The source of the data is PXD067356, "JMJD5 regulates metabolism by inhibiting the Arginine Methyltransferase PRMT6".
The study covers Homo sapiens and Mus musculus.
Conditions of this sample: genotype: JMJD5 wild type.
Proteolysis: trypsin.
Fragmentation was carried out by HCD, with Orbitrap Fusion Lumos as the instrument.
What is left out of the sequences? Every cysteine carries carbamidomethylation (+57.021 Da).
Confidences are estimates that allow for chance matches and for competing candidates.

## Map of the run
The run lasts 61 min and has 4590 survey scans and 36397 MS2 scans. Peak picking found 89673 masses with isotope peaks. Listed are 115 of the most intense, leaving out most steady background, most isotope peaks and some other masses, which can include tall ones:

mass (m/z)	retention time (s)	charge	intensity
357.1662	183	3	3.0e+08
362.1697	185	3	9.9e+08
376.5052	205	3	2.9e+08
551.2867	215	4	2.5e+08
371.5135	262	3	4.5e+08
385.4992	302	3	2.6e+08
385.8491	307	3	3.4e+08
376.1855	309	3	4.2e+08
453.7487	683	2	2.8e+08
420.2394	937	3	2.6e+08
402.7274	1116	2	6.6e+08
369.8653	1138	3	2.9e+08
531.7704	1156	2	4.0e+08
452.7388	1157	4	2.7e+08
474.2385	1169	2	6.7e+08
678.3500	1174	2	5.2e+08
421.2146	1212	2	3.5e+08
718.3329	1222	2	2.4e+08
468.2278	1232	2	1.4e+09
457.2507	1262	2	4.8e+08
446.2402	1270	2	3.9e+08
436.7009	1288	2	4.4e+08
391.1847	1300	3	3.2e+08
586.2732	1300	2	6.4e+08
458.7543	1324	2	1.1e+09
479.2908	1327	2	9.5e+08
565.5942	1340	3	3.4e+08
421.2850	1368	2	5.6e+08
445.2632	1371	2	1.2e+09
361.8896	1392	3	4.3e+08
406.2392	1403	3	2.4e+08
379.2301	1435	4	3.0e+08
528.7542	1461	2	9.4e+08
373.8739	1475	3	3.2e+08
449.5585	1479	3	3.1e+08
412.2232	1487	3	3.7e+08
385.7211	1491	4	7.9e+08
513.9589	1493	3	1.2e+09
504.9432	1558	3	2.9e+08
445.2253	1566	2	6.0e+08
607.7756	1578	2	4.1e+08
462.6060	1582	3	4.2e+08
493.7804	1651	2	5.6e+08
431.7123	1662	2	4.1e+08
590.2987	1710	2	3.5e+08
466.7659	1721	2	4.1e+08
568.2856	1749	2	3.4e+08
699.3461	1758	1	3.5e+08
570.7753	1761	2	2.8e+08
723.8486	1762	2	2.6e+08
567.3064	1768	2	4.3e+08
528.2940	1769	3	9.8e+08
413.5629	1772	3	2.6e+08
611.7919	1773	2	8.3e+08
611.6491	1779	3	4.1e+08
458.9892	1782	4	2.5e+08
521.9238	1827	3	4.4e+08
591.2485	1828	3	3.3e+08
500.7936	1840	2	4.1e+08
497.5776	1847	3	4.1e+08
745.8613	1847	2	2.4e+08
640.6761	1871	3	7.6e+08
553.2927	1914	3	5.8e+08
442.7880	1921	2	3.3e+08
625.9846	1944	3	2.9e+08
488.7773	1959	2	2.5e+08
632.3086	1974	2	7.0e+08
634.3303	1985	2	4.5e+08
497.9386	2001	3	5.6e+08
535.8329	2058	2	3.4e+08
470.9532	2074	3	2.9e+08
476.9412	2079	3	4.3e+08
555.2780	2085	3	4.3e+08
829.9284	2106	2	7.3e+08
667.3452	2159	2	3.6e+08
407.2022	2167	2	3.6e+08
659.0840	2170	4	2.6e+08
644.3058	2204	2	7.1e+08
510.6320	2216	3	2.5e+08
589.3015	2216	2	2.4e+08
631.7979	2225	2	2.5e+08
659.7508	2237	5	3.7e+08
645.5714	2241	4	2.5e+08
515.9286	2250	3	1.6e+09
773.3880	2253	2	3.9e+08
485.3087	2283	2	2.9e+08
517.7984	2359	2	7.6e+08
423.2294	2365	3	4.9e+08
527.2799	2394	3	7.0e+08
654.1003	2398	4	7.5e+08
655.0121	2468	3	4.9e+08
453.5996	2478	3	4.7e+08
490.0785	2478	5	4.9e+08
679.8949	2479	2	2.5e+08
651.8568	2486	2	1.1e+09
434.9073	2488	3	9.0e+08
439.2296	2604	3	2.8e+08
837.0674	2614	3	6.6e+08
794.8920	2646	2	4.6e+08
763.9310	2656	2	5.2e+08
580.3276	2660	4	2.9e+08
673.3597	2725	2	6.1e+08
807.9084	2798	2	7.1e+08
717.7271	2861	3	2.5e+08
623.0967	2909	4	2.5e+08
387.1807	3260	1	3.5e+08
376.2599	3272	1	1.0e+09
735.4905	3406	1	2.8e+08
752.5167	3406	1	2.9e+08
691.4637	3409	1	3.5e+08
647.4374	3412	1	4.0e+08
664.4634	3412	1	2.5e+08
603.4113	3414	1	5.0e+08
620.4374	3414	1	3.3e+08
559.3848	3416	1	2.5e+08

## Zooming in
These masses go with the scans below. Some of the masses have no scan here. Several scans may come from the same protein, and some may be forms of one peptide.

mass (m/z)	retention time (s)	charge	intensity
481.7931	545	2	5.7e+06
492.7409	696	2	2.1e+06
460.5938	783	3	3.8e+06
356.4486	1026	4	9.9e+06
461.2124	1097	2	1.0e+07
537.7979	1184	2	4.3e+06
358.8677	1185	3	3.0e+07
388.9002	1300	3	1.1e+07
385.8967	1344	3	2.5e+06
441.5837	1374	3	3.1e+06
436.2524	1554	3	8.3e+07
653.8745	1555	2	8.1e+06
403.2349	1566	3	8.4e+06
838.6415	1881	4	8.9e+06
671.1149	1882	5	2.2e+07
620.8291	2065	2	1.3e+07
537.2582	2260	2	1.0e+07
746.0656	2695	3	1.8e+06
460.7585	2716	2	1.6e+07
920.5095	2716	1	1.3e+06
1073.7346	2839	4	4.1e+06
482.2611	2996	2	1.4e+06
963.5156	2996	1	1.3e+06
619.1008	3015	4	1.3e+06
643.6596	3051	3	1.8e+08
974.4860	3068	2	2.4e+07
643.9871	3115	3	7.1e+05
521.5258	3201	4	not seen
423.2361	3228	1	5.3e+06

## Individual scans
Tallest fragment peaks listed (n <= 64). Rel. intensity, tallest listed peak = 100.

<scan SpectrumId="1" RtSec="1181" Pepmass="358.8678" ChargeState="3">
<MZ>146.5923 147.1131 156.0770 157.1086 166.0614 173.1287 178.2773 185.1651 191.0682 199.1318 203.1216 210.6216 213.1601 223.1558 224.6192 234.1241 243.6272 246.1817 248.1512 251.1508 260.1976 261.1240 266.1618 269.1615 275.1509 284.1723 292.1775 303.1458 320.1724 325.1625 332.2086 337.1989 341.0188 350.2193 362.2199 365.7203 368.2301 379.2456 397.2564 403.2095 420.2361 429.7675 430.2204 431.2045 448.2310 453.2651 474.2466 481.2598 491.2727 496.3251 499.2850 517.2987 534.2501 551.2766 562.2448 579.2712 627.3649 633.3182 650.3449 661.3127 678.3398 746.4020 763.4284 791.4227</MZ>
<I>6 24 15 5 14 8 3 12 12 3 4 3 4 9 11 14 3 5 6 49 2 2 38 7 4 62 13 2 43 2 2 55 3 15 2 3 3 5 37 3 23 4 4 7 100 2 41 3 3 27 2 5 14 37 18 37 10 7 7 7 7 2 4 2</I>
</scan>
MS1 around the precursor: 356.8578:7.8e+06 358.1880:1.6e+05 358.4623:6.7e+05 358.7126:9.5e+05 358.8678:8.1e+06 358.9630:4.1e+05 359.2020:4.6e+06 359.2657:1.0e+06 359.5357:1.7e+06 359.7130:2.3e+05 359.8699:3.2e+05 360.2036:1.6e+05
Interpreted peaks:
147.1131 y1 +K
284.1723 y2 +H
397.2564 y3 +I
199.1318 y3 2+
496.3251 y4 +V
627.3649 y5 +M
320.1724 b2 +RY
448.2310 b3 +Q
224.6192 b3 2+
579.2712 b4 +M
678.3398 b5 +V
791.4227 b6 +I
266.1618 y2-H2O
379.2456 y3-H2O
303.1458 b2-NH3
430.2204 b3-H2O
431.2045 b3-NH3
562.2448 b4-NH3
661.3127 b5-NH3
292.1775 a2
420.2361 a3
551.2766 a4
650.3449 a5
763.4284 a6
185.1651 int VI-CO
213.1601 int VI
223.1558 int IH-CO
251.1508 int IH
350.2193 int VIH
481.2598 int MVIH
Call: RYQMVIHK
Probability correct: 0.99
Protein: Arginyl-tRNA--protein transferase 1 (ATE1, O95260)

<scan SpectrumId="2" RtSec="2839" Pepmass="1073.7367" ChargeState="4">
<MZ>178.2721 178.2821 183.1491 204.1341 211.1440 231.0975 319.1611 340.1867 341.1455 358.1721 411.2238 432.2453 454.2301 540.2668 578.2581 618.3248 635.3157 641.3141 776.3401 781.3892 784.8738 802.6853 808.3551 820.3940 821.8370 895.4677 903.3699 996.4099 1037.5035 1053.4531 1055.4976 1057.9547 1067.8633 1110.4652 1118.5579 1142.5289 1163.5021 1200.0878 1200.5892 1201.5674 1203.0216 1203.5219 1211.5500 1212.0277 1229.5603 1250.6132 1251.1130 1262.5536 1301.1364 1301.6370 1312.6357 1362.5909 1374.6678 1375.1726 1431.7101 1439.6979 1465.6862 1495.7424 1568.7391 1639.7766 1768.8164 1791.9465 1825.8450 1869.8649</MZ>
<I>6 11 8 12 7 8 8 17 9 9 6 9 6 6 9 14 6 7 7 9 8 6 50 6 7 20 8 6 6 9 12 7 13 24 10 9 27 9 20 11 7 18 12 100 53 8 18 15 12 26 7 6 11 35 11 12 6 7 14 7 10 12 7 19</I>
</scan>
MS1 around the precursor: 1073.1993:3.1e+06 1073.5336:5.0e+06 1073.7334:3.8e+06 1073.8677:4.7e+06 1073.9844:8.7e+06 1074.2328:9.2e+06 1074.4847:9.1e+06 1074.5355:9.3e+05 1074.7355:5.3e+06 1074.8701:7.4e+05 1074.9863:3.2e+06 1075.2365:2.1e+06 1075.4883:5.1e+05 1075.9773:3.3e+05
Interpreted peaks:
204.1341 y2 +GK
319.1611 y3 +D
432.2453 y4 +L
618.3248 y5 +W
781.3892 y6 +Y
1037.5035 y8 +QQ
1465.6862 y12
1057.9547 y18 2+
1163.5021 y20 2+ +PN
1212.0277 y21 2+ +P
808.3551 y21 3+
1262.5536 y22 2+ +T
1362.5909 y24 2+ +AE
231.0975 b2 +TE
635.3157 b5 +FTR
895.4677 b7 +FL
1055.4976 b8 +C
1142.5289 b9 +S
1229.5603 b10 +S
1439.6979 b12 +PL
1568.7391 b13 +E
784.8738 b13 2+
1639.7766 b14 +A
820.3940 b14 2+
1768.8164 b15 +E
1869.8649 b16 +T
1203.0216 y21-H2O 2+
1203.5219 y21-NH3 2+
1211.5500 b10-H2O
1201.5674 a10
183.1491 int PL-CO
211.1440 int PL
340.1867 int PLE
411.2238 int PLEA
540.2668 int PLEAE
578.2581 int YWLD
641.3141 int PLEAET
Call: TEFTRFLCSSPLEAETPPNGPDCGYGSFHQQYWLDGK
Probability correct: 0.99
Protein: a variant or close relative of Arginyl-tRNA--protein transferase 1 (ATE1, O95260)

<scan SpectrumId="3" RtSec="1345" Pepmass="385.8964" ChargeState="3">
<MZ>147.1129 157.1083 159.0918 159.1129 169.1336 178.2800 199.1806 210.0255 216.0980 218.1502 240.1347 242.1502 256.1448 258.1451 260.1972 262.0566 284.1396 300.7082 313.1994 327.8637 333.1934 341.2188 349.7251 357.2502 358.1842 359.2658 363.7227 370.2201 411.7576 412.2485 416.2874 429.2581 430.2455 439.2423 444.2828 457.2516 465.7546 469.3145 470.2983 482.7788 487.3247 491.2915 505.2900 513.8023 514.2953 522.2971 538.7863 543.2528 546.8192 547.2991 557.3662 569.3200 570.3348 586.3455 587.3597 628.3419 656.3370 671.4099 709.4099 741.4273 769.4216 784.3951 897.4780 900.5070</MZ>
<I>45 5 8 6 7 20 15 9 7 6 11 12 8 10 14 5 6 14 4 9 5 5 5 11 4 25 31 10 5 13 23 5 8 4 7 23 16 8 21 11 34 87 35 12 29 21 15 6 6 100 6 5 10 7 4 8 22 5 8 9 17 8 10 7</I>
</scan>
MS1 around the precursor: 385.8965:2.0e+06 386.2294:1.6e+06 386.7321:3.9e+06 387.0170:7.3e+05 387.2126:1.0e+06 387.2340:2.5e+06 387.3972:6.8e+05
Interpreted peaks:
147.1129 y1 +K
333.1934 y2 +W
430.2455 y3 +P
586.3455 y4 +R
900.5070 y8
313.1994 b3 +RVG
370.2201 b4 +G
457.2516 b5 +S
570.3348 b6 +I
363.7227 b7 2+ +R
412.2485 b8 2+ +P
505.2900 b9 2+ +W
569.3200 y4-NH3
439.2423 b5-H2O
709.4099 b7-NH3
429.2581 a5
240.1347 int GSI-H2O
258.1451 int GSI
159.0918 W immonium
Call: RVGGSIRPWK
Probability correct: 0.99
Protein: Rho GTPase-activating protein 21 (ARHGAP21, Q5T5U3)

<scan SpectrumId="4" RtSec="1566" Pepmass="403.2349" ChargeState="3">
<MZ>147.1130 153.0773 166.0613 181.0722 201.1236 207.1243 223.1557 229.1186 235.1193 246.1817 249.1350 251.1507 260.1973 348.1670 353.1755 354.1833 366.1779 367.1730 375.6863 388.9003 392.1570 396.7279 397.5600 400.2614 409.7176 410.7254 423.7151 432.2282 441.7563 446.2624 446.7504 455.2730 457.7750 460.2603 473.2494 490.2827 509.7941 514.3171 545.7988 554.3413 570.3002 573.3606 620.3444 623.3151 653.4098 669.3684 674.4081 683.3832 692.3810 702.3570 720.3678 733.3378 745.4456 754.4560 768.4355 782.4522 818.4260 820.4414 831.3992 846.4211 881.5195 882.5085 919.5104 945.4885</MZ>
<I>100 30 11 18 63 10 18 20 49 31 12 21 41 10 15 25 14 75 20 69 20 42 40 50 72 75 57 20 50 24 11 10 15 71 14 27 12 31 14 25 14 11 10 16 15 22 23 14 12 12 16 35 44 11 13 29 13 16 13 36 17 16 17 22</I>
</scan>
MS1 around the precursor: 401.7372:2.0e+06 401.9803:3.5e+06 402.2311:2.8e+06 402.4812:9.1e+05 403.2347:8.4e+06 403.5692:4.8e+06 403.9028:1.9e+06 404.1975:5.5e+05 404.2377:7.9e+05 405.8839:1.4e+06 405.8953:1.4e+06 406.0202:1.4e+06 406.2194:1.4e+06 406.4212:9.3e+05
Interpreted peaks:
147.1130 y1 +K
246.1817 y2 +V
400.2614 y7 2+
457.7750 y8 2+ +D
514.3171 y9 2+ +L
181.0722 b1 +[+43.0058]-H
375.6863 b6 2+
432.2282 b7 2+ +I
733.3378 b6-NH3
367.1730 b6-NH3 2+
846.4211 b7-NH3
423.7151 b7-NH3 2+
945.4885 b8-NH3
473.2494 b8-NH3 2+
153.0773 a1
397.5600 p-NH3 3+
455.2730 int GRQI
Call: [+43.0058]-HLDGRQIVVK
Probability correct: 0.85
Protein: DnaJ homolog subfamily A member 2 (DNAJA2, O60884)

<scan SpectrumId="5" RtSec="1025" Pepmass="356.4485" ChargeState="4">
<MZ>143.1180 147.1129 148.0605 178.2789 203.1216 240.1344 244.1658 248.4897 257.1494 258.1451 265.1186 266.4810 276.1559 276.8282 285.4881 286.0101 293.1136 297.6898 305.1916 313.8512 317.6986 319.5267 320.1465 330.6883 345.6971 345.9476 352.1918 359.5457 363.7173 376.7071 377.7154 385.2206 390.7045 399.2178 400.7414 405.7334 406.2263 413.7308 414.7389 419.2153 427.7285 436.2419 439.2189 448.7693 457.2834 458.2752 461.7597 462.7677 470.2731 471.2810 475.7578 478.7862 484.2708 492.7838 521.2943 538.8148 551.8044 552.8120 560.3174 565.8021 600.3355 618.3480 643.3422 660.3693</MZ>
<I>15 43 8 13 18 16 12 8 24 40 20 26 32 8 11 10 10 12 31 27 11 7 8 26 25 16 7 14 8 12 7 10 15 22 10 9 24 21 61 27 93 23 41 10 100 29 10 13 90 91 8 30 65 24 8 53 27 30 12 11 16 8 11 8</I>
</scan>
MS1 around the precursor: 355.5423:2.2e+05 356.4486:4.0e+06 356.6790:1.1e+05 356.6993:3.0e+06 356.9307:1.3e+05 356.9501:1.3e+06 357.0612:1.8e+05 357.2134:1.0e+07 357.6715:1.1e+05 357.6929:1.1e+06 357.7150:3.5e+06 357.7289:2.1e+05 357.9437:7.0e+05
Interpreted peaks:
147.1129 y1 +K
276.1559 y2 +E
439.2189 y3 +Y
521.2943 b4
436.2419 b7 2+ +RHG
492.7838 b8 2+ +L
258.1451 y2-H2O
320.1465 b2-NH3
660.3693 b5-NH3
330.6883 b5-NH3 2+
399.2178 b6-NH3 2+
427.7285 b7-NH3 2+
484.2708 b8-NH3 2+
565.8021 b9-NH3 2+
352.1918 p-NH3 4+
Call: [+43.0058]-HRLARHGLYEK
Probability correct: 0.75
Protein: Small ribosomal subunit protein eS24 (RPS24, P62847), if the peptide is right

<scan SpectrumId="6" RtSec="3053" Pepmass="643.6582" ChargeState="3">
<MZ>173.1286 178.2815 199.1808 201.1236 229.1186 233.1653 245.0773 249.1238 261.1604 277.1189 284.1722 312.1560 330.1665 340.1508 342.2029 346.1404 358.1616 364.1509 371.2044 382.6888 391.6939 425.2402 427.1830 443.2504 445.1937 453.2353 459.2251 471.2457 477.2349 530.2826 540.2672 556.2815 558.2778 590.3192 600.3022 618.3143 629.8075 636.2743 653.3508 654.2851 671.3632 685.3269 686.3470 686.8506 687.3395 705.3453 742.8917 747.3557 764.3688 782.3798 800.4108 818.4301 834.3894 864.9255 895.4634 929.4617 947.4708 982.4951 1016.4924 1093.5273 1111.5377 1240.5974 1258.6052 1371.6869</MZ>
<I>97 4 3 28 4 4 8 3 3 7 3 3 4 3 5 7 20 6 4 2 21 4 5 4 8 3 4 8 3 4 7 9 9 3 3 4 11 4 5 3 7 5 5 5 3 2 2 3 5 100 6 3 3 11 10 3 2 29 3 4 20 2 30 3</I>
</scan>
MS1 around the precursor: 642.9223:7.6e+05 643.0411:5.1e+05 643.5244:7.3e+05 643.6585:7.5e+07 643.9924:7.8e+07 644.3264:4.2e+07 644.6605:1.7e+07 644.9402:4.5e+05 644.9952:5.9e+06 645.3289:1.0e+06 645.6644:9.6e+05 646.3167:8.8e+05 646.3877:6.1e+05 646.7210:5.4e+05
Interpreted peaks:
284.1722 y2 +HK
371.2044 y3 +S
556.2815 y5 +NA
685.3269 y6 +E
782.3798 y7 +P
391.6939 y7 2+
895.4634 y8 +L
982.4951 y9 +S
1111.5377 y10 +E
1258.6052 y11 +F
629.8075 y11 2+
1371.6869 y12 +I
686.3470 y12 2+
742.8917 y13 2+ +L
800.4108 y14 2+ +D
864.9255 y15 2+ +E
201.1236 b2 +SL
330.1665 b3 +E
445.1937 b4 +D
558.2778 b5 +L
671.3632 b6 +I
818.4301 b7 +F
947.4708 b8 +E
764.3688 y7-H2O
382.6888 y7-H2O 2+
1093.5273 y10-H2O
1240.5974 y11-H2O
312.1560 b3-H2O
427.1830 b4-H2O
540.2672 b5-H2O
653.3508 b6-H2O
929.4617 b8-H2O
1016.4924 b9-H2O
173.1286 a2
530.2826 a5
229.1186 int DL
233.1653 int IF-CO
245.0773 int ED
249.1238 int FE-CO
261.1604 int IF
277.1189 int FE
340.1508 int LED-H2O
342.2029 int DLI
346.1404 int FES-H2O
358.1616 int LED
364.1509 int FES
471.2457 int LEDL
477.2349 int IFES
636.2743 int PENASH
686.8506 y12 2+ M+1
Call: SLEDLIFESLPENASHK
Probability correct: 0.99
Protein: Arginyl-tRNA--protein transferase 1 (ATE1, O95260)

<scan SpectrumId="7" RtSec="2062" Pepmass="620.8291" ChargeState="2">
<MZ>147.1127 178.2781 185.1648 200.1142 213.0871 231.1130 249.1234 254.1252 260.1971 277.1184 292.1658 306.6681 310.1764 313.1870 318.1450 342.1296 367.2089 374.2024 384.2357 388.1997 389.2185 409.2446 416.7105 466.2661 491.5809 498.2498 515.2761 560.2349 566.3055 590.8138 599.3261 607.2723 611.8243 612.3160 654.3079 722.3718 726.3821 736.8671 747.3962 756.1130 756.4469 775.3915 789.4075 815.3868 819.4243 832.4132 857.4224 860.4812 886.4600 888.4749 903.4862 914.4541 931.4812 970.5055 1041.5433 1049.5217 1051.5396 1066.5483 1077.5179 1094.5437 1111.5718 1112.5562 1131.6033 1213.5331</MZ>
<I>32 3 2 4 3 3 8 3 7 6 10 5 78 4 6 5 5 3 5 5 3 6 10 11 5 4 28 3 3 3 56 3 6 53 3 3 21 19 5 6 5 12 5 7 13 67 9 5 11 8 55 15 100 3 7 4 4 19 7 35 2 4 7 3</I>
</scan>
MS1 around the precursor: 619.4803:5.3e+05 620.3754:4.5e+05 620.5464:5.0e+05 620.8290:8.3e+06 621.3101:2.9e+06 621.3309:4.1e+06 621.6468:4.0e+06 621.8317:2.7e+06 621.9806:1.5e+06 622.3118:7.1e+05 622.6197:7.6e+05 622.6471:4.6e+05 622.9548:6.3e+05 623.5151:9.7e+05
Interpreted peaks:
147.1127 y1 +K
310.1764 y2 +Y
409.2446 y3 +V
466.2661 y4 +G
726.3821 y6 +PY
857.4224 y7 +M
970.5055 y8 +I
1041.5433 y9 +A
200.1142 b1 +[+43.0058]-R
384.2357 b3 +AI
515.2761 b4 +M
306.6681 b5 2+ +P
775.3915 b6 +Y
388.1997 b6 2+
832.4132 b7 +G
416.7105 b7 2+
931.4812 b8 +V
1094.5437 b9 +Y
292.1658 y2-H2O
254.1252 b2-NH3
367.2089 b3-NH3
498.2498 b4-NH3
815.3868 b7-NH3
914.4541 b8-NH3
1077.5179 b9-NH3
747.3962 a6
903.4862 a8
1066.5483 a9
611.8243 p-H2O 2+
612.3160 p-NH3 2+
318.1450 int PYG
Call: [+43.0058]-RAIMPYGVYK
Probability correct: 0.85
Protein: Arginyl-tRNA--protein transferase 1 (ATE1, O95260)

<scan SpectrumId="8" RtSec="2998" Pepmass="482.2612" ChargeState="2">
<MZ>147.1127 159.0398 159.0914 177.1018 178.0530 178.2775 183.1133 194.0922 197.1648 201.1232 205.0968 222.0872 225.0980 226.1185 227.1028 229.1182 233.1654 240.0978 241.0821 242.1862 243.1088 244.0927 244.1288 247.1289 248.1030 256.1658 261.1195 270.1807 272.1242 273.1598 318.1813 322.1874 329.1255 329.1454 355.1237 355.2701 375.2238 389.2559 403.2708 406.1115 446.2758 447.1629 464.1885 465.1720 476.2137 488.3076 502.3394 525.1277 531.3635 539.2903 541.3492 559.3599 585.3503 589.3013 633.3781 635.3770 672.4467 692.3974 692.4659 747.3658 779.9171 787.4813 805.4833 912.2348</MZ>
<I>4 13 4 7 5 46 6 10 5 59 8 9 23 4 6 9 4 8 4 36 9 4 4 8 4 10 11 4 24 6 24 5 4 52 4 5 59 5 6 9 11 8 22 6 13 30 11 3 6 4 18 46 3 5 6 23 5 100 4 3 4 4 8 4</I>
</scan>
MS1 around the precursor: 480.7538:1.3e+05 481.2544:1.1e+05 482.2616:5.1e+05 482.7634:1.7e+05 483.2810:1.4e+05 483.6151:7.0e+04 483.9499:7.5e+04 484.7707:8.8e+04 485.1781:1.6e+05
Interpreted peaks:
247.1289 y2 +LD
375.2238 y3 +K
488.3076 y4 +I
635.3770 y5 +F
692.3974 y6 +G
805.4833 y7 +I
159.0398 b1 +[+43.0058]-D
272.1242 b2 +I
329.1454 b3 +G
476.2137 b4 +F
589.3013 b5 +I
229.1182 y2-H2O
244.1288 a2
177.1018 int GF-CO
205.0968 int GF
242.1862 int IK
318.1813 int IGF
355.2701 int IKL
389.2559 int FIK
446.2758 int GFIK
502.3394 int FIKL
Call: [+43.0058]-DIGFIKLD
Probability correct: 0.90
Protein: Small ribosomal subunit protein uS14 (RPS29, P62273)

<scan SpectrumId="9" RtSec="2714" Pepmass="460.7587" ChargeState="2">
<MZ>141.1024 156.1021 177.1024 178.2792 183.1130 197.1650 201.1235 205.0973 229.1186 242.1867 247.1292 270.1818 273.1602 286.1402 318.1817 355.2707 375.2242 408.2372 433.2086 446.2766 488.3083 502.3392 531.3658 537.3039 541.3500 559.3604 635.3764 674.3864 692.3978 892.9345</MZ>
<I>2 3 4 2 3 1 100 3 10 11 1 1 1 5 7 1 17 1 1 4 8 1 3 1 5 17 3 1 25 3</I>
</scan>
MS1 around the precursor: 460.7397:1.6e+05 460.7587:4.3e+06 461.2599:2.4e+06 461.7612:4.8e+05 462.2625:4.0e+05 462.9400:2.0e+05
Against scan 8, this peptide measures about 43.00 Da lighter. Shared peaks include that scan's y2, y3, y4, y5 and y6. Shifted by that mass: scan 8's b2 to 229.1186, b3 to 286.1402, b4 to 433.2086.
Interpreted peaks:
247.1292 y2 +LD
375.2242 y3 +K
488.3083 y4 +I
635.3764 y5 +F
692.3978 y6 +G
229.1186 b2 +DI
286.1402 b3 +G
433.2086 b4 +F
674.3864 b6 +IK
201.1235 a2
177.1024 int GF-CO
205.0973 int GF
242.1867 int IK
318.1817 int IGF
355.2707 int IKL
446.2766 int GFIK
502.3392 int FIKL
Call: DIGFIKLD
Probability correct: 0.99
Protein: Small ribosomal subunit protein uS14 (RPS29, P62273)

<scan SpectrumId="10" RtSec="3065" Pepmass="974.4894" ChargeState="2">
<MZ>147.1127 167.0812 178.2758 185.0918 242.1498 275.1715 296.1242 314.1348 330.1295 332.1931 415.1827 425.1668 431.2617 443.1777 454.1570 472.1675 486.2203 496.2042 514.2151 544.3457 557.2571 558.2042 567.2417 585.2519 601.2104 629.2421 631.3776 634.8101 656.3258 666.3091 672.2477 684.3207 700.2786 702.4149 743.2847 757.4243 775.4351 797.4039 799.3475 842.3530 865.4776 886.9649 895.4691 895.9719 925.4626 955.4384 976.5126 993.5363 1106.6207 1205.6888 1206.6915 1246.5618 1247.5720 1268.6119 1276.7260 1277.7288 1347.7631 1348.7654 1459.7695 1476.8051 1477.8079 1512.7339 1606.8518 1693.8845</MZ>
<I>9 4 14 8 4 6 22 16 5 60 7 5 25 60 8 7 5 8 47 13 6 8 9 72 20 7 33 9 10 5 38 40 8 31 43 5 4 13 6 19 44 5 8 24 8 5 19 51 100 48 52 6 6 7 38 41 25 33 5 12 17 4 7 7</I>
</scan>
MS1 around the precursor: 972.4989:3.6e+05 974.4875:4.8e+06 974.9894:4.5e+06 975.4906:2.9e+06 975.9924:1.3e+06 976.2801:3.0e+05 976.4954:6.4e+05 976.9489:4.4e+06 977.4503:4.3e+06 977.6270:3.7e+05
Interpreted peaks:
147.1127 y1 +K
275.1715 y2 +Q
332.1931 y3 +G
431.2617 y4 +V
544.3457 y5 +L
631.3776 y6 +S
702.4149 y7 +A
865.4776 y8 +Y
993.5363 y9 +Q
1106.6207 y10 +L
1205.6888 y11 +V
1276.7260 y12 +A
1347.7631 y13 +A
1476.8051 y14 +E
895.4691 y17 2+ +PSE
472.1675 b4
601.2104 b5 +E
672.2477 b6 +A
743.2847 b7 +A
842.3530 b8 +V
955.4384 b9 +L
1246.5618 b11 +QY
976.5126 y9-NH3
1459.7695 y14-NH3
886.9649 y17-NH3 2+
454.1570 b4-H2O
167.0812 int PS-H2O
185.0918 int PS
242.1498 int LQ
296.1242 int PSE-H2O
314.1348 int PSE
330.1295 int EEA
443.1777 int PSEE
514.2151 int PSEEA
585.2519 int PSEEAA
1206.6915 y11 M+1
1247.5720 b11 M+1
1277.7288 y12 M+1
1348.7654 y13 M+1
1477.8079 y14 M+1
Call: [+43.0058]-DPSEEAAVLQYASLVGQK
Probability correct: 0.85
Protein: Arginyl-tRNA--protein transferase 1 (ATE1, O95260)

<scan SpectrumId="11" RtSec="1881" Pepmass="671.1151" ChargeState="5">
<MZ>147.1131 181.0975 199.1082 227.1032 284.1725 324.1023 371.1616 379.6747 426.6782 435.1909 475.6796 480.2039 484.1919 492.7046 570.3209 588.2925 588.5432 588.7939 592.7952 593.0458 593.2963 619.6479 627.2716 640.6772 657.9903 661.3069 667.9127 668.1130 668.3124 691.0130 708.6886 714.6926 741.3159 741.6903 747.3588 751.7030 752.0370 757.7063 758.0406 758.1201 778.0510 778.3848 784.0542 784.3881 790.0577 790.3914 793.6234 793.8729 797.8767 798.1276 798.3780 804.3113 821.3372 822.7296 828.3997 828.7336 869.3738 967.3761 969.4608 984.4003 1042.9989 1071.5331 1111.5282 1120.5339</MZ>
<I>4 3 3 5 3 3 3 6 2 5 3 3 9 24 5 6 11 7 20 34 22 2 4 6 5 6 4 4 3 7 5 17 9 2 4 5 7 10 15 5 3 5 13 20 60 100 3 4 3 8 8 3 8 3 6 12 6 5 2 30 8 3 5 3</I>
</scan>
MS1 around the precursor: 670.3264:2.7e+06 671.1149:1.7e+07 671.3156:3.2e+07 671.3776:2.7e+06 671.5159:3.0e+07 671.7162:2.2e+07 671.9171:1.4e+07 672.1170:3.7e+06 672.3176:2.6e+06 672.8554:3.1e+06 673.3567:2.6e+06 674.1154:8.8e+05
Interpreted peaks:
147.1131 y1 +K
284.1725 y2 +H
570.3209 y9 2+
619.6479 y15 3+
657.9903 y16 3+ +D
691.0130 y17 3+ +V
1071.5331 y18 2+ +A
714.6926 y18 3+
757.7063 y19 3+ +E
790.0577 y20 3+ +P
828.3997 y21 3+ +D
324.1023 b2 +YC
480.2039 b3 +R
627.2716 b4 +F
741.3159 b5 +N
371.1616 b5 2+
869.3738 b6 +Q
435.1909 b6 2+
984.4003 b7 +D
492.7046 b7 2+
426.6782 b6-NH3 2+
967.3761 b7-NH3
484.1919 b7-NH3 2+
758.0406 y19 3+ M+1
790.3914 y20 3+ M+1
828.7336 y21 3+ M+1
Call: YCRFNQDPEAVDEDRSTEPDRLQVFHK
Probability correct: 0.99
Protein: Arginyl-tRNA--protein transferase 1 (ATE1, O95260)

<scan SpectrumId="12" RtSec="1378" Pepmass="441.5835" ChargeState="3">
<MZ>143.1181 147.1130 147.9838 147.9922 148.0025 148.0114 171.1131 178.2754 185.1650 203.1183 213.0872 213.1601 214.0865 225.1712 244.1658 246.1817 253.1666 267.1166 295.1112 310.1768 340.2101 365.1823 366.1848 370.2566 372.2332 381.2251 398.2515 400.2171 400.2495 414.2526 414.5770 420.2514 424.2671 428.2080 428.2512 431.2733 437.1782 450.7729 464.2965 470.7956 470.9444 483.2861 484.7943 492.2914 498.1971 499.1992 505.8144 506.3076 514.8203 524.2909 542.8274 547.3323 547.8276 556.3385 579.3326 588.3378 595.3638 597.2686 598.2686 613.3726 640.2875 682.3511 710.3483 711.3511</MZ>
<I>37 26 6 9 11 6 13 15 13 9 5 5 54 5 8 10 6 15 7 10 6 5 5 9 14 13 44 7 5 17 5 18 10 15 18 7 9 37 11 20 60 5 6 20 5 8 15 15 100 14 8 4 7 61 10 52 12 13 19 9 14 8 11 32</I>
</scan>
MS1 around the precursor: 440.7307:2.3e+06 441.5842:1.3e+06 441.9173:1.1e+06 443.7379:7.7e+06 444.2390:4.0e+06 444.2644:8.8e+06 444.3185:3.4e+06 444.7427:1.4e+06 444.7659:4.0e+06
Interpreted peaks:
147.1130 y1 +K
431.2733 y3 +QR
464.2965 y7 2+
514.8203 y8 2+ +T
588.3378 y9 2+ +M[+15.9949]
295.1112 b2 +FM[+15.9949]
505.8144 y8-H2O 2+
506.3076 y8-NH3 2+
556.3385 y9-CH4SO 2+
579.3326 y9-H2O 2+
267.1166 a2
420.2514 p-CH4SO 3+
398.2515 int LQR
Call: FM[+15.9949]TNRLLQRK
Probability correct: 0.98
Protein: Small ribosomal subunit protein eS24 (RPS24, P62847)

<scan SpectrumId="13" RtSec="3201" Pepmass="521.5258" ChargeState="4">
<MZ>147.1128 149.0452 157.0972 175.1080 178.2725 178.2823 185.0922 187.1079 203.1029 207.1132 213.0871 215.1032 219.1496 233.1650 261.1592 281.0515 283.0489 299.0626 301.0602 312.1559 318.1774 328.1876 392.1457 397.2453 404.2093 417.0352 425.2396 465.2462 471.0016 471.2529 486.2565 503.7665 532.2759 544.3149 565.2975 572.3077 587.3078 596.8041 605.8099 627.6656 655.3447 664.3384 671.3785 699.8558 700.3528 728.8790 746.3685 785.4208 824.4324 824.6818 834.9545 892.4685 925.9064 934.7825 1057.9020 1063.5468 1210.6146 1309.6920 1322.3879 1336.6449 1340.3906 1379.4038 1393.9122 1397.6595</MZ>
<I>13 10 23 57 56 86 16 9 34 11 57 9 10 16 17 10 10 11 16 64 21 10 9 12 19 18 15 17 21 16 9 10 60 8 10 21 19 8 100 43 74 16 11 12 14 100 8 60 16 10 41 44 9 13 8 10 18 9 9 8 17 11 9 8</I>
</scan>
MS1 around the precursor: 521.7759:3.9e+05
Interpreted peaks:
147.1128 y1 +K
261.1592 y3 +GG
318.1774 y4 +G
465.2462 y5 +F
503.7665 y9 2+
1063.5468 y10 +G
532.2759 y10 2+
1210.6146 y11 +F
605.8099 y11 2+
404.2093 y11 3+
1309.6920 y12 +V
655.3447 y12 2+
728.8790 y13 2+ +F
486.2565 y13 3+
785.4208 y14 2+ +I
834.9545 y15 2+ +V
892.4685 y16 2+ +D
627.6656 y17 3+ +P
471.0016 y17 4+
203.1029 b2 +TT
187.1079 y2-NH3
596.8041 y11-H2O 2+
185.0922 b2-H2O
175.1080 a2
213.0871 int PD
215.1032 int DV
312.1559 int PDV
328.1876 int DVI
425.2396 int PDVI
572.3077 int PDVIF
671.3785 int PDVIFV
471.2529 y17 4+ M+1
Call: TTPDVIFVFGFRTHFGGGK
Probability correct: 0.99
Protein: Small ribosomal subunit protein eS24 (RPS24, P62847)

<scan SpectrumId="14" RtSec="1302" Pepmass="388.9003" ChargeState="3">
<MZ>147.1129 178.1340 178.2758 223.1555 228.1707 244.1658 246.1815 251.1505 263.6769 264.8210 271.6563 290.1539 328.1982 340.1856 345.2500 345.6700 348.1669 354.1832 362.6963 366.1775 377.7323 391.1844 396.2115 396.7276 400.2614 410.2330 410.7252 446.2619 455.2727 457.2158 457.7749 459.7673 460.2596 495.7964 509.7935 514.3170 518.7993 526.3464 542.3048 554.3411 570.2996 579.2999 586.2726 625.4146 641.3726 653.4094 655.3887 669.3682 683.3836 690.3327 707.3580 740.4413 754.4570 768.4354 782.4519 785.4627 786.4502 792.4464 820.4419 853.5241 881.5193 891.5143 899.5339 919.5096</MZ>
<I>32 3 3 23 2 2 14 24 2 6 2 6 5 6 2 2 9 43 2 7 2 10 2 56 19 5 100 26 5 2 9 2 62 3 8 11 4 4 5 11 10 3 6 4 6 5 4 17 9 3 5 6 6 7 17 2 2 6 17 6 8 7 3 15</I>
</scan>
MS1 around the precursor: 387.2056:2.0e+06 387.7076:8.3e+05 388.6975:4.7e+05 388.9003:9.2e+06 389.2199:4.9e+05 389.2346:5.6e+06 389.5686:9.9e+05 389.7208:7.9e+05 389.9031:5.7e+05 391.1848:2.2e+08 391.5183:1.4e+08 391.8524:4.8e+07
Compared with scan 4, this peptide measures about 43.00 Da lighter. The peaks in common include that scan's y1, y2, y7 2+, y8 2+ and y9 2+. Shifted by that mass, divided by the ion's charge: that scan's b6 2+ to 354.1832, b7 2+ to 410.7252.
Interpreted peaks:
147.1129 y1 +K
246.1815 y2 +V
345.2500 y3 +V
400.2614 y7 2+
457.7749 y8 2+ +D
514.3170 y9 2+ +L
251.1505 b2 +HL
366.1775 b3 +D
579.2999 b5 +GR
290.1539 b5 2+
707.3580 b6 +Q
354.1832 b6 2+
820.4419 b7 +I
410.7252 b7 2+
919.5096 b8 +V
460.2596 b8 2+
509.7935 b9 2+ +V
228.1707 y2-H2O
348.1669 b3-H2O
690.3327 b6-NH3
345.6700 b6-NH3 2+
223.1555 a2
792.4464 a7
891.5143 a8
455.2727 int GRQI
457.2158 int DGRQ
Call: HLDGRQIVVK
Probability correct: 0.99
Protein: DnaJ homolog subfamily A member 2 (DNAJA2, O60884)

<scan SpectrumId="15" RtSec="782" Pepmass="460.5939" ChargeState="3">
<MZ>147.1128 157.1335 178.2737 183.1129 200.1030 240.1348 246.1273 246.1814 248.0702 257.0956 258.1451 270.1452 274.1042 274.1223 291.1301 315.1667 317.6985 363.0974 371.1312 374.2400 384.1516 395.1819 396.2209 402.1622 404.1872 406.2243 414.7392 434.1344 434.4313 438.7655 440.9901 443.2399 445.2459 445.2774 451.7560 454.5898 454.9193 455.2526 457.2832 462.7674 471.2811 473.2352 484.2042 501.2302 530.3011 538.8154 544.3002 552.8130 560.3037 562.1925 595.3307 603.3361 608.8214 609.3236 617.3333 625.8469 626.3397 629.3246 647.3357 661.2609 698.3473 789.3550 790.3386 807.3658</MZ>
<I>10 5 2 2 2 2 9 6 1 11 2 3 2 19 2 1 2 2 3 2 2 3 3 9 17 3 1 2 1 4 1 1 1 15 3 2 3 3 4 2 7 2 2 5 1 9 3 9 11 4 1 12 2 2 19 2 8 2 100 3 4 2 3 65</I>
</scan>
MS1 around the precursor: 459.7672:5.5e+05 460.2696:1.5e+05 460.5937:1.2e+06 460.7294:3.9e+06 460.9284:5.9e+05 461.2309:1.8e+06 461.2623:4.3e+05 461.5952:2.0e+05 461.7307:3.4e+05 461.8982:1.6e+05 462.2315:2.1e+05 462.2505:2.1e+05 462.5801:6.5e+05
Interpreted peaks:
147.1128 y1 +K
609.3236 y5
317.6985 b5 2+
414.7392 b7 2+ +HG
471.2811 b8 2+ +L
552.8130 b9 2+ +Y
617.3333 b10 2+ +E
258.1451 y2-H2O
406.2243 b7-NH3 2+
462.7674 b8-NH3 2+
544.3002 b9-NH3 2+
608.8214 b10-NH3 2+
454.5898 p-H2O 3+
454.9193 p-NH3 3+
455.2526 p-NH3 3+ M+1
Call: HRLARHGLYEK
Probability correct: 0.99
Protein: Small ribosomal subunit protein eS24 (RPS24, P62847)
Further peaks fit a co-eluting peptide: CIDSANLK (2+, m/z 460.73): b2 274.1223, y3 374.2400, y4 445.2774, y6 647.3357, b6 661.2609

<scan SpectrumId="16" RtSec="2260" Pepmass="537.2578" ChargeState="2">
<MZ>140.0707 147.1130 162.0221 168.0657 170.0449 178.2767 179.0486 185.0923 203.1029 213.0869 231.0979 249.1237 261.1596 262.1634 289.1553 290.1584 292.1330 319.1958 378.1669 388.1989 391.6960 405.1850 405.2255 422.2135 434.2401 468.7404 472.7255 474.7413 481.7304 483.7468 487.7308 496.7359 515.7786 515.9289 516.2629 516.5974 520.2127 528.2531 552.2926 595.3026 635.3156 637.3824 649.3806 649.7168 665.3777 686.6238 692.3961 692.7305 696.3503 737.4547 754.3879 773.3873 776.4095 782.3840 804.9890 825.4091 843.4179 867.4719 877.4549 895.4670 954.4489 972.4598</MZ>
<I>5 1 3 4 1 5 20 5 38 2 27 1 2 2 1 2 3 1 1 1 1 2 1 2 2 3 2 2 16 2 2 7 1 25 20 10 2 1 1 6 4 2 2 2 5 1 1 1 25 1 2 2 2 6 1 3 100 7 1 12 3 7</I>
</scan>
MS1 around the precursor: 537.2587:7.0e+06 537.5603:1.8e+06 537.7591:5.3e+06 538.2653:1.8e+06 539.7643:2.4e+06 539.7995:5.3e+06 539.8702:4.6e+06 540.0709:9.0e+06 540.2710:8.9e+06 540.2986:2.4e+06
Relative to scan 2, the neutral mass is about 3218.42 Da lighter. Recurring here: scan 2's b2, b5 and b7.
Interpreted peaks:
179.0486 y1 +C
292.1330 y2 +L
595.3026 y4 +RF
696.3503 y5 +T
843.4179 y6 +F
422.2135 y6 2+
972.4598 y7 +E
231.0979 b2 +TE
378.1669 b3 +F
635.3156 b5 +TR
782.3840 b6 +F
391.6960 b6 2+
895.4670 b7 +L
825.4091 y6-H2O
954.4489 y7-H2O
213.0869 b2-H2O
877.4549 b7-H2O
203.1029 a2
754.3879 a6
867.4719 a7
528.2531 p-H2O 2+
249.1237 int FT
261.1596 int FL
405.2255 int FTR
552.2926 int FTRF
Call: TEFTRFLC
Probability correct: 0.99
Protein: a variant or close relative of Arginyl-tRNA--protein transferase 1 (ATE1, O95260)

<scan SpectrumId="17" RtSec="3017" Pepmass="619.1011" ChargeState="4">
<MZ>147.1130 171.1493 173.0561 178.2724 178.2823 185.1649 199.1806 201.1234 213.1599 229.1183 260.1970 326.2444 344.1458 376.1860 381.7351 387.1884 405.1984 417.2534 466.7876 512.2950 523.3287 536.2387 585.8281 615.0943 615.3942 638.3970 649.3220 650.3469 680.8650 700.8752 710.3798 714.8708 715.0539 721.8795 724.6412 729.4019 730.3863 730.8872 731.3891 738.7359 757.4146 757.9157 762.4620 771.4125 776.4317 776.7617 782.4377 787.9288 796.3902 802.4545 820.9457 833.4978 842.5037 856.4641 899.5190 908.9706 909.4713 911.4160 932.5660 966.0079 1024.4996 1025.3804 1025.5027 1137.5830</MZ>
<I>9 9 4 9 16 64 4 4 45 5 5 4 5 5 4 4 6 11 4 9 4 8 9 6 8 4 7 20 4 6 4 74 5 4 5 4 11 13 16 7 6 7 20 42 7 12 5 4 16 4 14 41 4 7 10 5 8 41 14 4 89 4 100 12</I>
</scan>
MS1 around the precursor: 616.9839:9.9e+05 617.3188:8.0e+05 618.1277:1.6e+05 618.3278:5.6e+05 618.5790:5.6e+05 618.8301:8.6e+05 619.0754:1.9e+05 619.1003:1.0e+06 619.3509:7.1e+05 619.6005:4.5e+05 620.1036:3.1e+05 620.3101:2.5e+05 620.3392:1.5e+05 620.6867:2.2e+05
Interpreted peaks:
147.1130 y1 +K
260.1970 y2 +L
615.3942 y5 +QRA
762.4620 y6 +F
381.7351 y6 2+
833.4978 y7 +A
417.2534 y7 2+
932.5660 y8 +V
466.7876 y8 2+
523.3287 y9 2+ +L
512.2950 b9 2+
585.8281 b10 2+ +F
650.3469 b11 2+ +E
714.8708 b12 2+ +E
771.4125 b13 2+ +L
820.9457 b14 2+ +V
856.4641 b15 2+ +A
715.0539 b18 3+ +FQR
738.7359 b19 3+ +A
776.4317 b20 3+ +L
776.7617 b20 3+ M+1
Call: RANRLLNNAFEELVAFQRALK
Probability correct: 0.99
Protein: DNA replication licensing factor MCM3 (MCM3, P25205)
Further peaks fit a co-eluting peptide: VLLDFLMEEK (2+, m/z 618.83): b2 213.1599, b3 326.2444, y3 405.1984, y4 536.2387, y5 649.3220, y6 796.3902, y7 911.4160, y8 1024.4996, y9 1137.5830

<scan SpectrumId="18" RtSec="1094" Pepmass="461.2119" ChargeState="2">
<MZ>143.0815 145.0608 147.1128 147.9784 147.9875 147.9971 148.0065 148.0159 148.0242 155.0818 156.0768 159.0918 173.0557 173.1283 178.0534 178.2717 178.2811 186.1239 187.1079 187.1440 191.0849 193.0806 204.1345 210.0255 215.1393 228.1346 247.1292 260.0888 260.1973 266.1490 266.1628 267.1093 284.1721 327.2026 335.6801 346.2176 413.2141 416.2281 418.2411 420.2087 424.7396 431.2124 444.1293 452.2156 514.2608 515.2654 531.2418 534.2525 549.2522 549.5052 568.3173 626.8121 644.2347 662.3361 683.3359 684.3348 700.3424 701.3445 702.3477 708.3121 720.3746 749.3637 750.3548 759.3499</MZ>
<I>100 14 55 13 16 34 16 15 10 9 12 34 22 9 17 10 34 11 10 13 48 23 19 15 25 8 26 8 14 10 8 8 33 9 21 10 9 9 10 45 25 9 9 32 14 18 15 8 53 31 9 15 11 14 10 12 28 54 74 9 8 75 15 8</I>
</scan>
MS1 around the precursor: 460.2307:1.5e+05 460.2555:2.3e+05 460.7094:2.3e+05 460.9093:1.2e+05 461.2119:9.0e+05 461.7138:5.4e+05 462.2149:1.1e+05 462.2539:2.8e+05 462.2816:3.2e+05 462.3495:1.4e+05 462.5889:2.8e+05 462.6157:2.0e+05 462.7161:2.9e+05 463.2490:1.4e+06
Interpreted peaks:
147.1128 y1 +K
204.1345 y2 +G
420.2087 y4 +SE
549.2522 y5 +E
662.3361 y6 +L
749.3637 y7 +S
173.0557 b1 +[+43.0058]-E
260.0888 b2 +S
186.1239 y2-H2O
187.1079 y2-NH3
531.2418 y5-H2O
145.0608 a1
Call: [+43.0058]-ESLESEGK
Probability correct: 0.90
Protein: Arginyl-tRNA--protein transferase 1 (ATE1, O95260)

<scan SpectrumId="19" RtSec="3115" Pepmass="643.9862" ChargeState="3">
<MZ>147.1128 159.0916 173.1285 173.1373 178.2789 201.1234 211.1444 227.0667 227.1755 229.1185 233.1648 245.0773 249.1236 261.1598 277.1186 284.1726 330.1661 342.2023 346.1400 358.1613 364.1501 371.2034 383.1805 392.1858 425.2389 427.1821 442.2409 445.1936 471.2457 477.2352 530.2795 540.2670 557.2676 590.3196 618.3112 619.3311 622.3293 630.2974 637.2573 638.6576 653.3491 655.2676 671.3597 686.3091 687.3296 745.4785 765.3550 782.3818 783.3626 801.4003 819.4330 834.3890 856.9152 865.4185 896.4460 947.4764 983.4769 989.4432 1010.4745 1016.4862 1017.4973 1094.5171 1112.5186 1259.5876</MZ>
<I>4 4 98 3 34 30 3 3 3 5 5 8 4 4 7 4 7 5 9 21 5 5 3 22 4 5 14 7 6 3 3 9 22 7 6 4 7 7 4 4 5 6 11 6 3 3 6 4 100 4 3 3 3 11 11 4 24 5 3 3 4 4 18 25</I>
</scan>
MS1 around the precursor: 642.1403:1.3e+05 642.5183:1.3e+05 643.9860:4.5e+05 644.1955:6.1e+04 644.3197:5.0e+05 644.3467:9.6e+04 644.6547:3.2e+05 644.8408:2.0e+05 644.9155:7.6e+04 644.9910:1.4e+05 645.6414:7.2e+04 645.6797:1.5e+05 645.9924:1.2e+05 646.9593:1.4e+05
Relative to scan 6, this peptide measures about 0.98 Da heavier. Recurring here: that scan's b2, b3, b4, b6, b8, y2 and y3. Moved by the same mass, divided by the ion's charge: that scan's y5 to 557.2676, y6 to 686.3091, y7 to 783.3626, y7 2+ to 392.1858, y8 to 896.4460.
Interpreted peaks:
147.1128 y1 +K
284.1726 y2 +H
371.2034 y3 +S
442.2409 y4 +A
557.2676 y5 +N[+0.9840]
686.3091 y6 +E
783.3626 y7 +P
392.1858 y7 2+
896.4460 y8 +L
983.4769 y9 +S
1112.5186 y10 +E
1259.5876 y11 +F
630.2974 y11 2+
865.4185 y15 2+
201.1234 b2 +SL
330.1661 b3 +E
445.1936 b4 +D
671.3597 b6 +LI
947.4764 b8 +FE
765.3550 y7-H2O
383.1805 y7-H2O 2+
1094.5171 y10-H2O
427.1821 b4-H2O
540.2670 b5-H2O
653.3491 b6-H2O
1016.4862 b9-H2O
173.1285 a2
211.1444 int LP
227.0667 int ED-H2O
227.1755 int LI
229.1185 int DL
233.1648 int IF-CO
245.0773 int ED
249.1236 int FE-CO
261.1598 int IF
277.1186 int FE
342.2023 int DLI
346.1400 int FES-H2O
358.1613 int LED
364.1501 int FES
471.2457 int LEDL
477.2352 int IFES
637.2573 int PEN[+0.9840]ASH
1017.4973 b9-H2O M+1
Call: SLEDLIFESLPEN[+0.9840]ASHK
Probability correct: 0.99
Protein: Arginyl-tRNA--protein transferase 1 (ATE1, O95260)

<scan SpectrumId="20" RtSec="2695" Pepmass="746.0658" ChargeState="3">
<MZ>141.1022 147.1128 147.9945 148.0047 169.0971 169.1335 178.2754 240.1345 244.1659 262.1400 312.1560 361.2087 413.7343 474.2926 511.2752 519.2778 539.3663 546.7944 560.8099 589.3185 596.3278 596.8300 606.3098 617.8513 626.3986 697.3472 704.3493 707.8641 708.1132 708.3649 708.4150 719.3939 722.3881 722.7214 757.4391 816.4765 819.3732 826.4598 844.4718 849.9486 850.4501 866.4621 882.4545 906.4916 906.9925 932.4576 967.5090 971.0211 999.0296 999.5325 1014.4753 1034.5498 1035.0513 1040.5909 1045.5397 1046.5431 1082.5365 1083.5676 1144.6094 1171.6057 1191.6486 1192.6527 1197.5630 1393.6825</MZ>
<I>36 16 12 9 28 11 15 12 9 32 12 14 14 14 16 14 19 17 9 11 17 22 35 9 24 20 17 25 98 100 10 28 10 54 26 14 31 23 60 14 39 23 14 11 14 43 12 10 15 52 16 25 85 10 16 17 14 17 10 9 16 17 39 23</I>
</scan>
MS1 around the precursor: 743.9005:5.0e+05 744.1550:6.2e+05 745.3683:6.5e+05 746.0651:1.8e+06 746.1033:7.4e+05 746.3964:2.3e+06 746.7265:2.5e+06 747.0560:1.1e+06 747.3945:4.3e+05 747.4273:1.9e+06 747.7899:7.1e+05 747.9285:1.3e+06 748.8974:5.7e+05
Interpreted peaks:
147.1128 y1 +K
262.1400 y2 +D
361.2087 y3 +V
474.2926 y4 +L
589.3185 y5 +D
704.3493 y6 +D
819.3732 y7 +D
932.4576 y8 +L
1045.5397 y9 +I
1144.6094 y10 +V
849.9486 y15 2+
906.4916 y16 2+ +L
999.0296 y18 2+ +GQ
1034.5498 y19 2+ +A
722.3881 y20 3+ +P
169.0971 b2 +AP
240.1345 b3 +A
546.7944 b11 2+
1191.6486 b12 +V
596.3278 b12 2+
141.1022 a2
596.8300 b12 2+ M+1
906.9925 y16 2+ M+1
1046.5431 y9 M+1
1192.6527 b12 M+1
Call: APAGQLPRSVDVILDDDLVDK
Probability correct: 0.99
Protein: DNA replication licensing factor MCM3 (MCM3, P25205)

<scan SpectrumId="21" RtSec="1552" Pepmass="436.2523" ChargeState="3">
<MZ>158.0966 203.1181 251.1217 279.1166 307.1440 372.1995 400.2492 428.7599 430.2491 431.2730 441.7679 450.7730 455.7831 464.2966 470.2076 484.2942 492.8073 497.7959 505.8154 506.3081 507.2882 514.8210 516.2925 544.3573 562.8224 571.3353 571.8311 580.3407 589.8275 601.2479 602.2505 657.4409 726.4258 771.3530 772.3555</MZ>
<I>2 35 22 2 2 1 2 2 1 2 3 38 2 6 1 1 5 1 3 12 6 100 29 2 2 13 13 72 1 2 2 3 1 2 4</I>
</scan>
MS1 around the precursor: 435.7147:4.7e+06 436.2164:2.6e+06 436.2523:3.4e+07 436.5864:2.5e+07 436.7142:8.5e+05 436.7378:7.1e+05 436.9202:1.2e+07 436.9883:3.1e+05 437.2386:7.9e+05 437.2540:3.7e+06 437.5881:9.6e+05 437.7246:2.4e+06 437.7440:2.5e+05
Relative to scan 12, this peptide measures about 15.99 Da lighter. The peaks in common include that scan's y3, y7 2+ and y8 2+. Moved by the same mass, divided by the ion's charge: that scan's b2 to 279.1166, y9 2+ to 580.3407.
Interpreted peaks:
431.2730 y3 +QRK
544.3573 y4 +L
657.4409 y5 +L
464.2966 y7 2+ +NR
514.8210 y8 2+ +T
580.3407 y9 2+ +M
279.1166 b2 +FM
455.7831 y7-NH3 2+
505.8154 y8-H2O 2+
506.3081 y8-NH3 2+
571.3353 y9-H2O 2+
571.8311 y9-NH3 2+
251.1217 a2
430.2491 p-H2O 3+
372.1995 int TNR
Call: FMTNRLLQRK
Probability correct: 0.99
Protein: Small ribosomal subunit protein eS24 (RPS24, P62847)

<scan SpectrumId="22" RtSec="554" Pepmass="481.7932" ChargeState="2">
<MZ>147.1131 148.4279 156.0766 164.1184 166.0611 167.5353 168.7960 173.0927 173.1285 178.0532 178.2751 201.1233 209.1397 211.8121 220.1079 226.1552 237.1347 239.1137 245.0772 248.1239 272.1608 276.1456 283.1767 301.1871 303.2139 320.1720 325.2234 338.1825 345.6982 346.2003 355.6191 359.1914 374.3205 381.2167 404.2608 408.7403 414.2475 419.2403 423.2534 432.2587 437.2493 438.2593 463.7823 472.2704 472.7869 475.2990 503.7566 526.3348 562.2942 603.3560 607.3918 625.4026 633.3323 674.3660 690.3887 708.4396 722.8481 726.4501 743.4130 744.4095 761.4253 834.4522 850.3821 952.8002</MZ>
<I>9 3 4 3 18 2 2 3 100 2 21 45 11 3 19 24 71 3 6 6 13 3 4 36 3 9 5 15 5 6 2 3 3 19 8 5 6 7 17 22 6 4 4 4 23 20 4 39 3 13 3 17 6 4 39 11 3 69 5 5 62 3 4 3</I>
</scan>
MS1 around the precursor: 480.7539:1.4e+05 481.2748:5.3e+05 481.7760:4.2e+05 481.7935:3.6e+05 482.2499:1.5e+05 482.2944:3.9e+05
Interpreted peaks:
147.1131 y1 +K
301.1871 y3 +PG
526.3348 y5 +PK
625.4026 y6 +V
726.4501 y7 +T
432.2587 y8 2+ +H
237.1347 b2 +VH
338.1825 b3 +T
437.2493 b4 +V
408.7403 b8 2+
283.1767 y3-H2O
708.4396 y7-H2O
423.2534 y8-H2O 2+
320.1720 b3-H2O
419.2403 b4-H2O
209.1397 a2
472.7869 p-H2O 2+
226.1552 int PK
239.1137 int HT
325.2234 int VPK
Call: VHTVPKPGK
Probability correct: 0.99
Protein: Arginyl-tRNA--protein transferase 1 (ATE1, O95260)
Further peaks fit a co-eluting peptide: SLASQATRK (2+, m/z 481.27): b2 201.1233, b3 272.1608, y2 303.2139, b4 359.1914, y3 404.2608, y4 475.2990, y5 603.3560, y6 690.3887, y7 761.4253

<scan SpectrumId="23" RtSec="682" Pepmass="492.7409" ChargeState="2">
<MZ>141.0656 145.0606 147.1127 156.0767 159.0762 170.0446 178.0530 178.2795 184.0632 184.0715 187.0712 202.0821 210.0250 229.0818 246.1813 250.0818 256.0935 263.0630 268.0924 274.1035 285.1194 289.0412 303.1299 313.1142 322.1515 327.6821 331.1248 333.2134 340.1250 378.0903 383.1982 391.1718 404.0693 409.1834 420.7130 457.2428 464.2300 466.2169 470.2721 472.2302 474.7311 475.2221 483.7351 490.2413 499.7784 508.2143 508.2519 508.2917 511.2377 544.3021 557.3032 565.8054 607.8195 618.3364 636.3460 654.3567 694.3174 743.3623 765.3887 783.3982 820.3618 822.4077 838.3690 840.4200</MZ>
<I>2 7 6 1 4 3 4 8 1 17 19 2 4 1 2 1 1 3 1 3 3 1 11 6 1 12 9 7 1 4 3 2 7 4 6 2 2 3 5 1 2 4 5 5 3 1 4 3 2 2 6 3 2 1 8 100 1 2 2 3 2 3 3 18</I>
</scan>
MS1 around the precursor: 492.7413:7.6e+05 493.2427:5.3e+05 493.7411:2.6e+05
Interpreted peaks:
147.1127 y1 +K
246.1813 y2 +V
333.2134 y3 +S
470.2721 y4 +H
557.3032 y5 +S
654.3567 y6 +P
327.6821 y6 2+
783.3982 y7 +E
840.4200 y8 +G
420.7130 y8 2+
464.2300 y9 2+ +S
145.0606 b2 +GS
202.0821 b3 +G
331.1248 b4 +E
838.3690 b9
636.3460 y6-H2O
765.3887 y7-H2O
383.1982 y7-H2O 2+
822.4077 y8-H2O
184.0715 b3-H2O
313.1142 b4-H2O
820.3618 b9-H2O
303.1299 a4
483.7351 p-H2O 2+
159.0762 int GE-CO
187.0712 int GE
256.0935 int SGE-H2O
274.1035 int SGE
322.1515 int PSH
409.1834 int PSHS
508.2519 int PSHSV
Call: GSGEPSHSVK
Probability correct: 0.99
Protein: Arginyl-tRNA--protein transferase 1 (ATE1, O95260)

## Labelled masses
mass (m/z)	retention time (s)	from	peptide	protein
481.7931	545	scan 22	VHTVPKPGK	ATE1
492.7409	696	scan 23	GSGEPSHSVK	ATE1
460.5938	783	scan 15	HRLARHGLYEK	RPS24
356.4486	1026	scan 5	[+43.0058]-HRLARHGLYEK (uncertain)	RPS24, if the peptide is right
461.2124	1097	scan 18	[+43.0058]-ESLESEGK	ATE1
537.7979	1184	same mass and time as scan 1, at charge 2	RYQMVIHK	ATE1
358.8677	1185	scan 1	RYQMVIHK	ATE1
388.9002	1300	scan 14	HLDGRQIVVK	DNAJA2
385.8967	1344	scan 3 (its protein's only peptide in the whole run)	RVGGSIRPWK	ARHGAP21 (rests on one peptide)
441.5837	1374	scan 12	FM[+15.9949]TNRLLQRK	RPS24
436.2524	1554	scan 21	FMTNRLLQRK	RPS24
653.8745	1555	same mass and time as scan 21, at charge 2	FMTNRLLQRK	RPS24
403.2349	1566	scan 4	[+43.0058]-HLDGRQIVVK	DNAJA2
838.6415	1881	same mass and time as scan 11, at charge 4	YCRFNQDPEAVDEDRSTEPDRLQVFHK	ATE1
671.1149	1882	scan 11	YCRFNQDPEAVDEDRSTEPDRLQVFHK	ATE1
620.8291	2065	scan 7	[+43.0058]-RAIMPYGVYK	ATE1
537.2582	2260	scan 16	TEFTRFLC	a variant or close relative of ATE1
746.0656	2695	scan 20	APAGQLPRSVDVILDDDLVDK	MCM3
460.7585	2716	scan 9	DIGFIKLD	RPS29
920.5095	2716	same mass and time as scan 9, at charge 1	DIGFIKLD	RPS29
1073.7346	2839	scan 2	TEFTRFLCSSPLEAETPPNGPDCGYGSFHQQYWLDGK	a variant or close relative of ATE1
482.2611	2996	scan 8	[+43.0058]-DIGFIKLD	RPS29
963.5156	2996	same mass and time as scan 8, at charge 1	[+43.0058]-DIGFIKLD	RPS29
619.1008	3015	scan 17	RANRLLNNAFEELVAFQRALK	MCM3
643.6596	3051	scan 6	SLEDLIFESLPENASHK	ATE1
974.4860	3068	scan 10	[+43.0058]-DPSEEAAVLQYASLVGQK	ATE1
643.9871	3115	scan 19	SLEDLIFESLPEN[+0.9840]ASHK	ATE1
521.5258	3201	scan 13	TTPDVIFVFGFRTHFGGGK	RPS24
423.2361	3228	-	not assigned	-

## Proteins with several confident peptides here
- Scans 1, 2, 6, 7, 10, 11, 16, 18, 19, 22 and 23: 10 peptides of Arginyl-tRNA--protein transferase 1 (ATE1, O95260) or of its close relatives.
- Scans 12, 13, 15 and 21: 3 peptides of Small ribosomal subunit protein eS24 (RPS24, P62847). These scans cover residues 12-21, 50-68 and 89-99 of its 133 residues. Scan 5 may belong here too.
- Scans 17 and 20: 2 peptides of DNA replication licensing factor MCM3 (MCM3, P25205). These scans cover residues 61-81 and 208-228 of its 808 residues.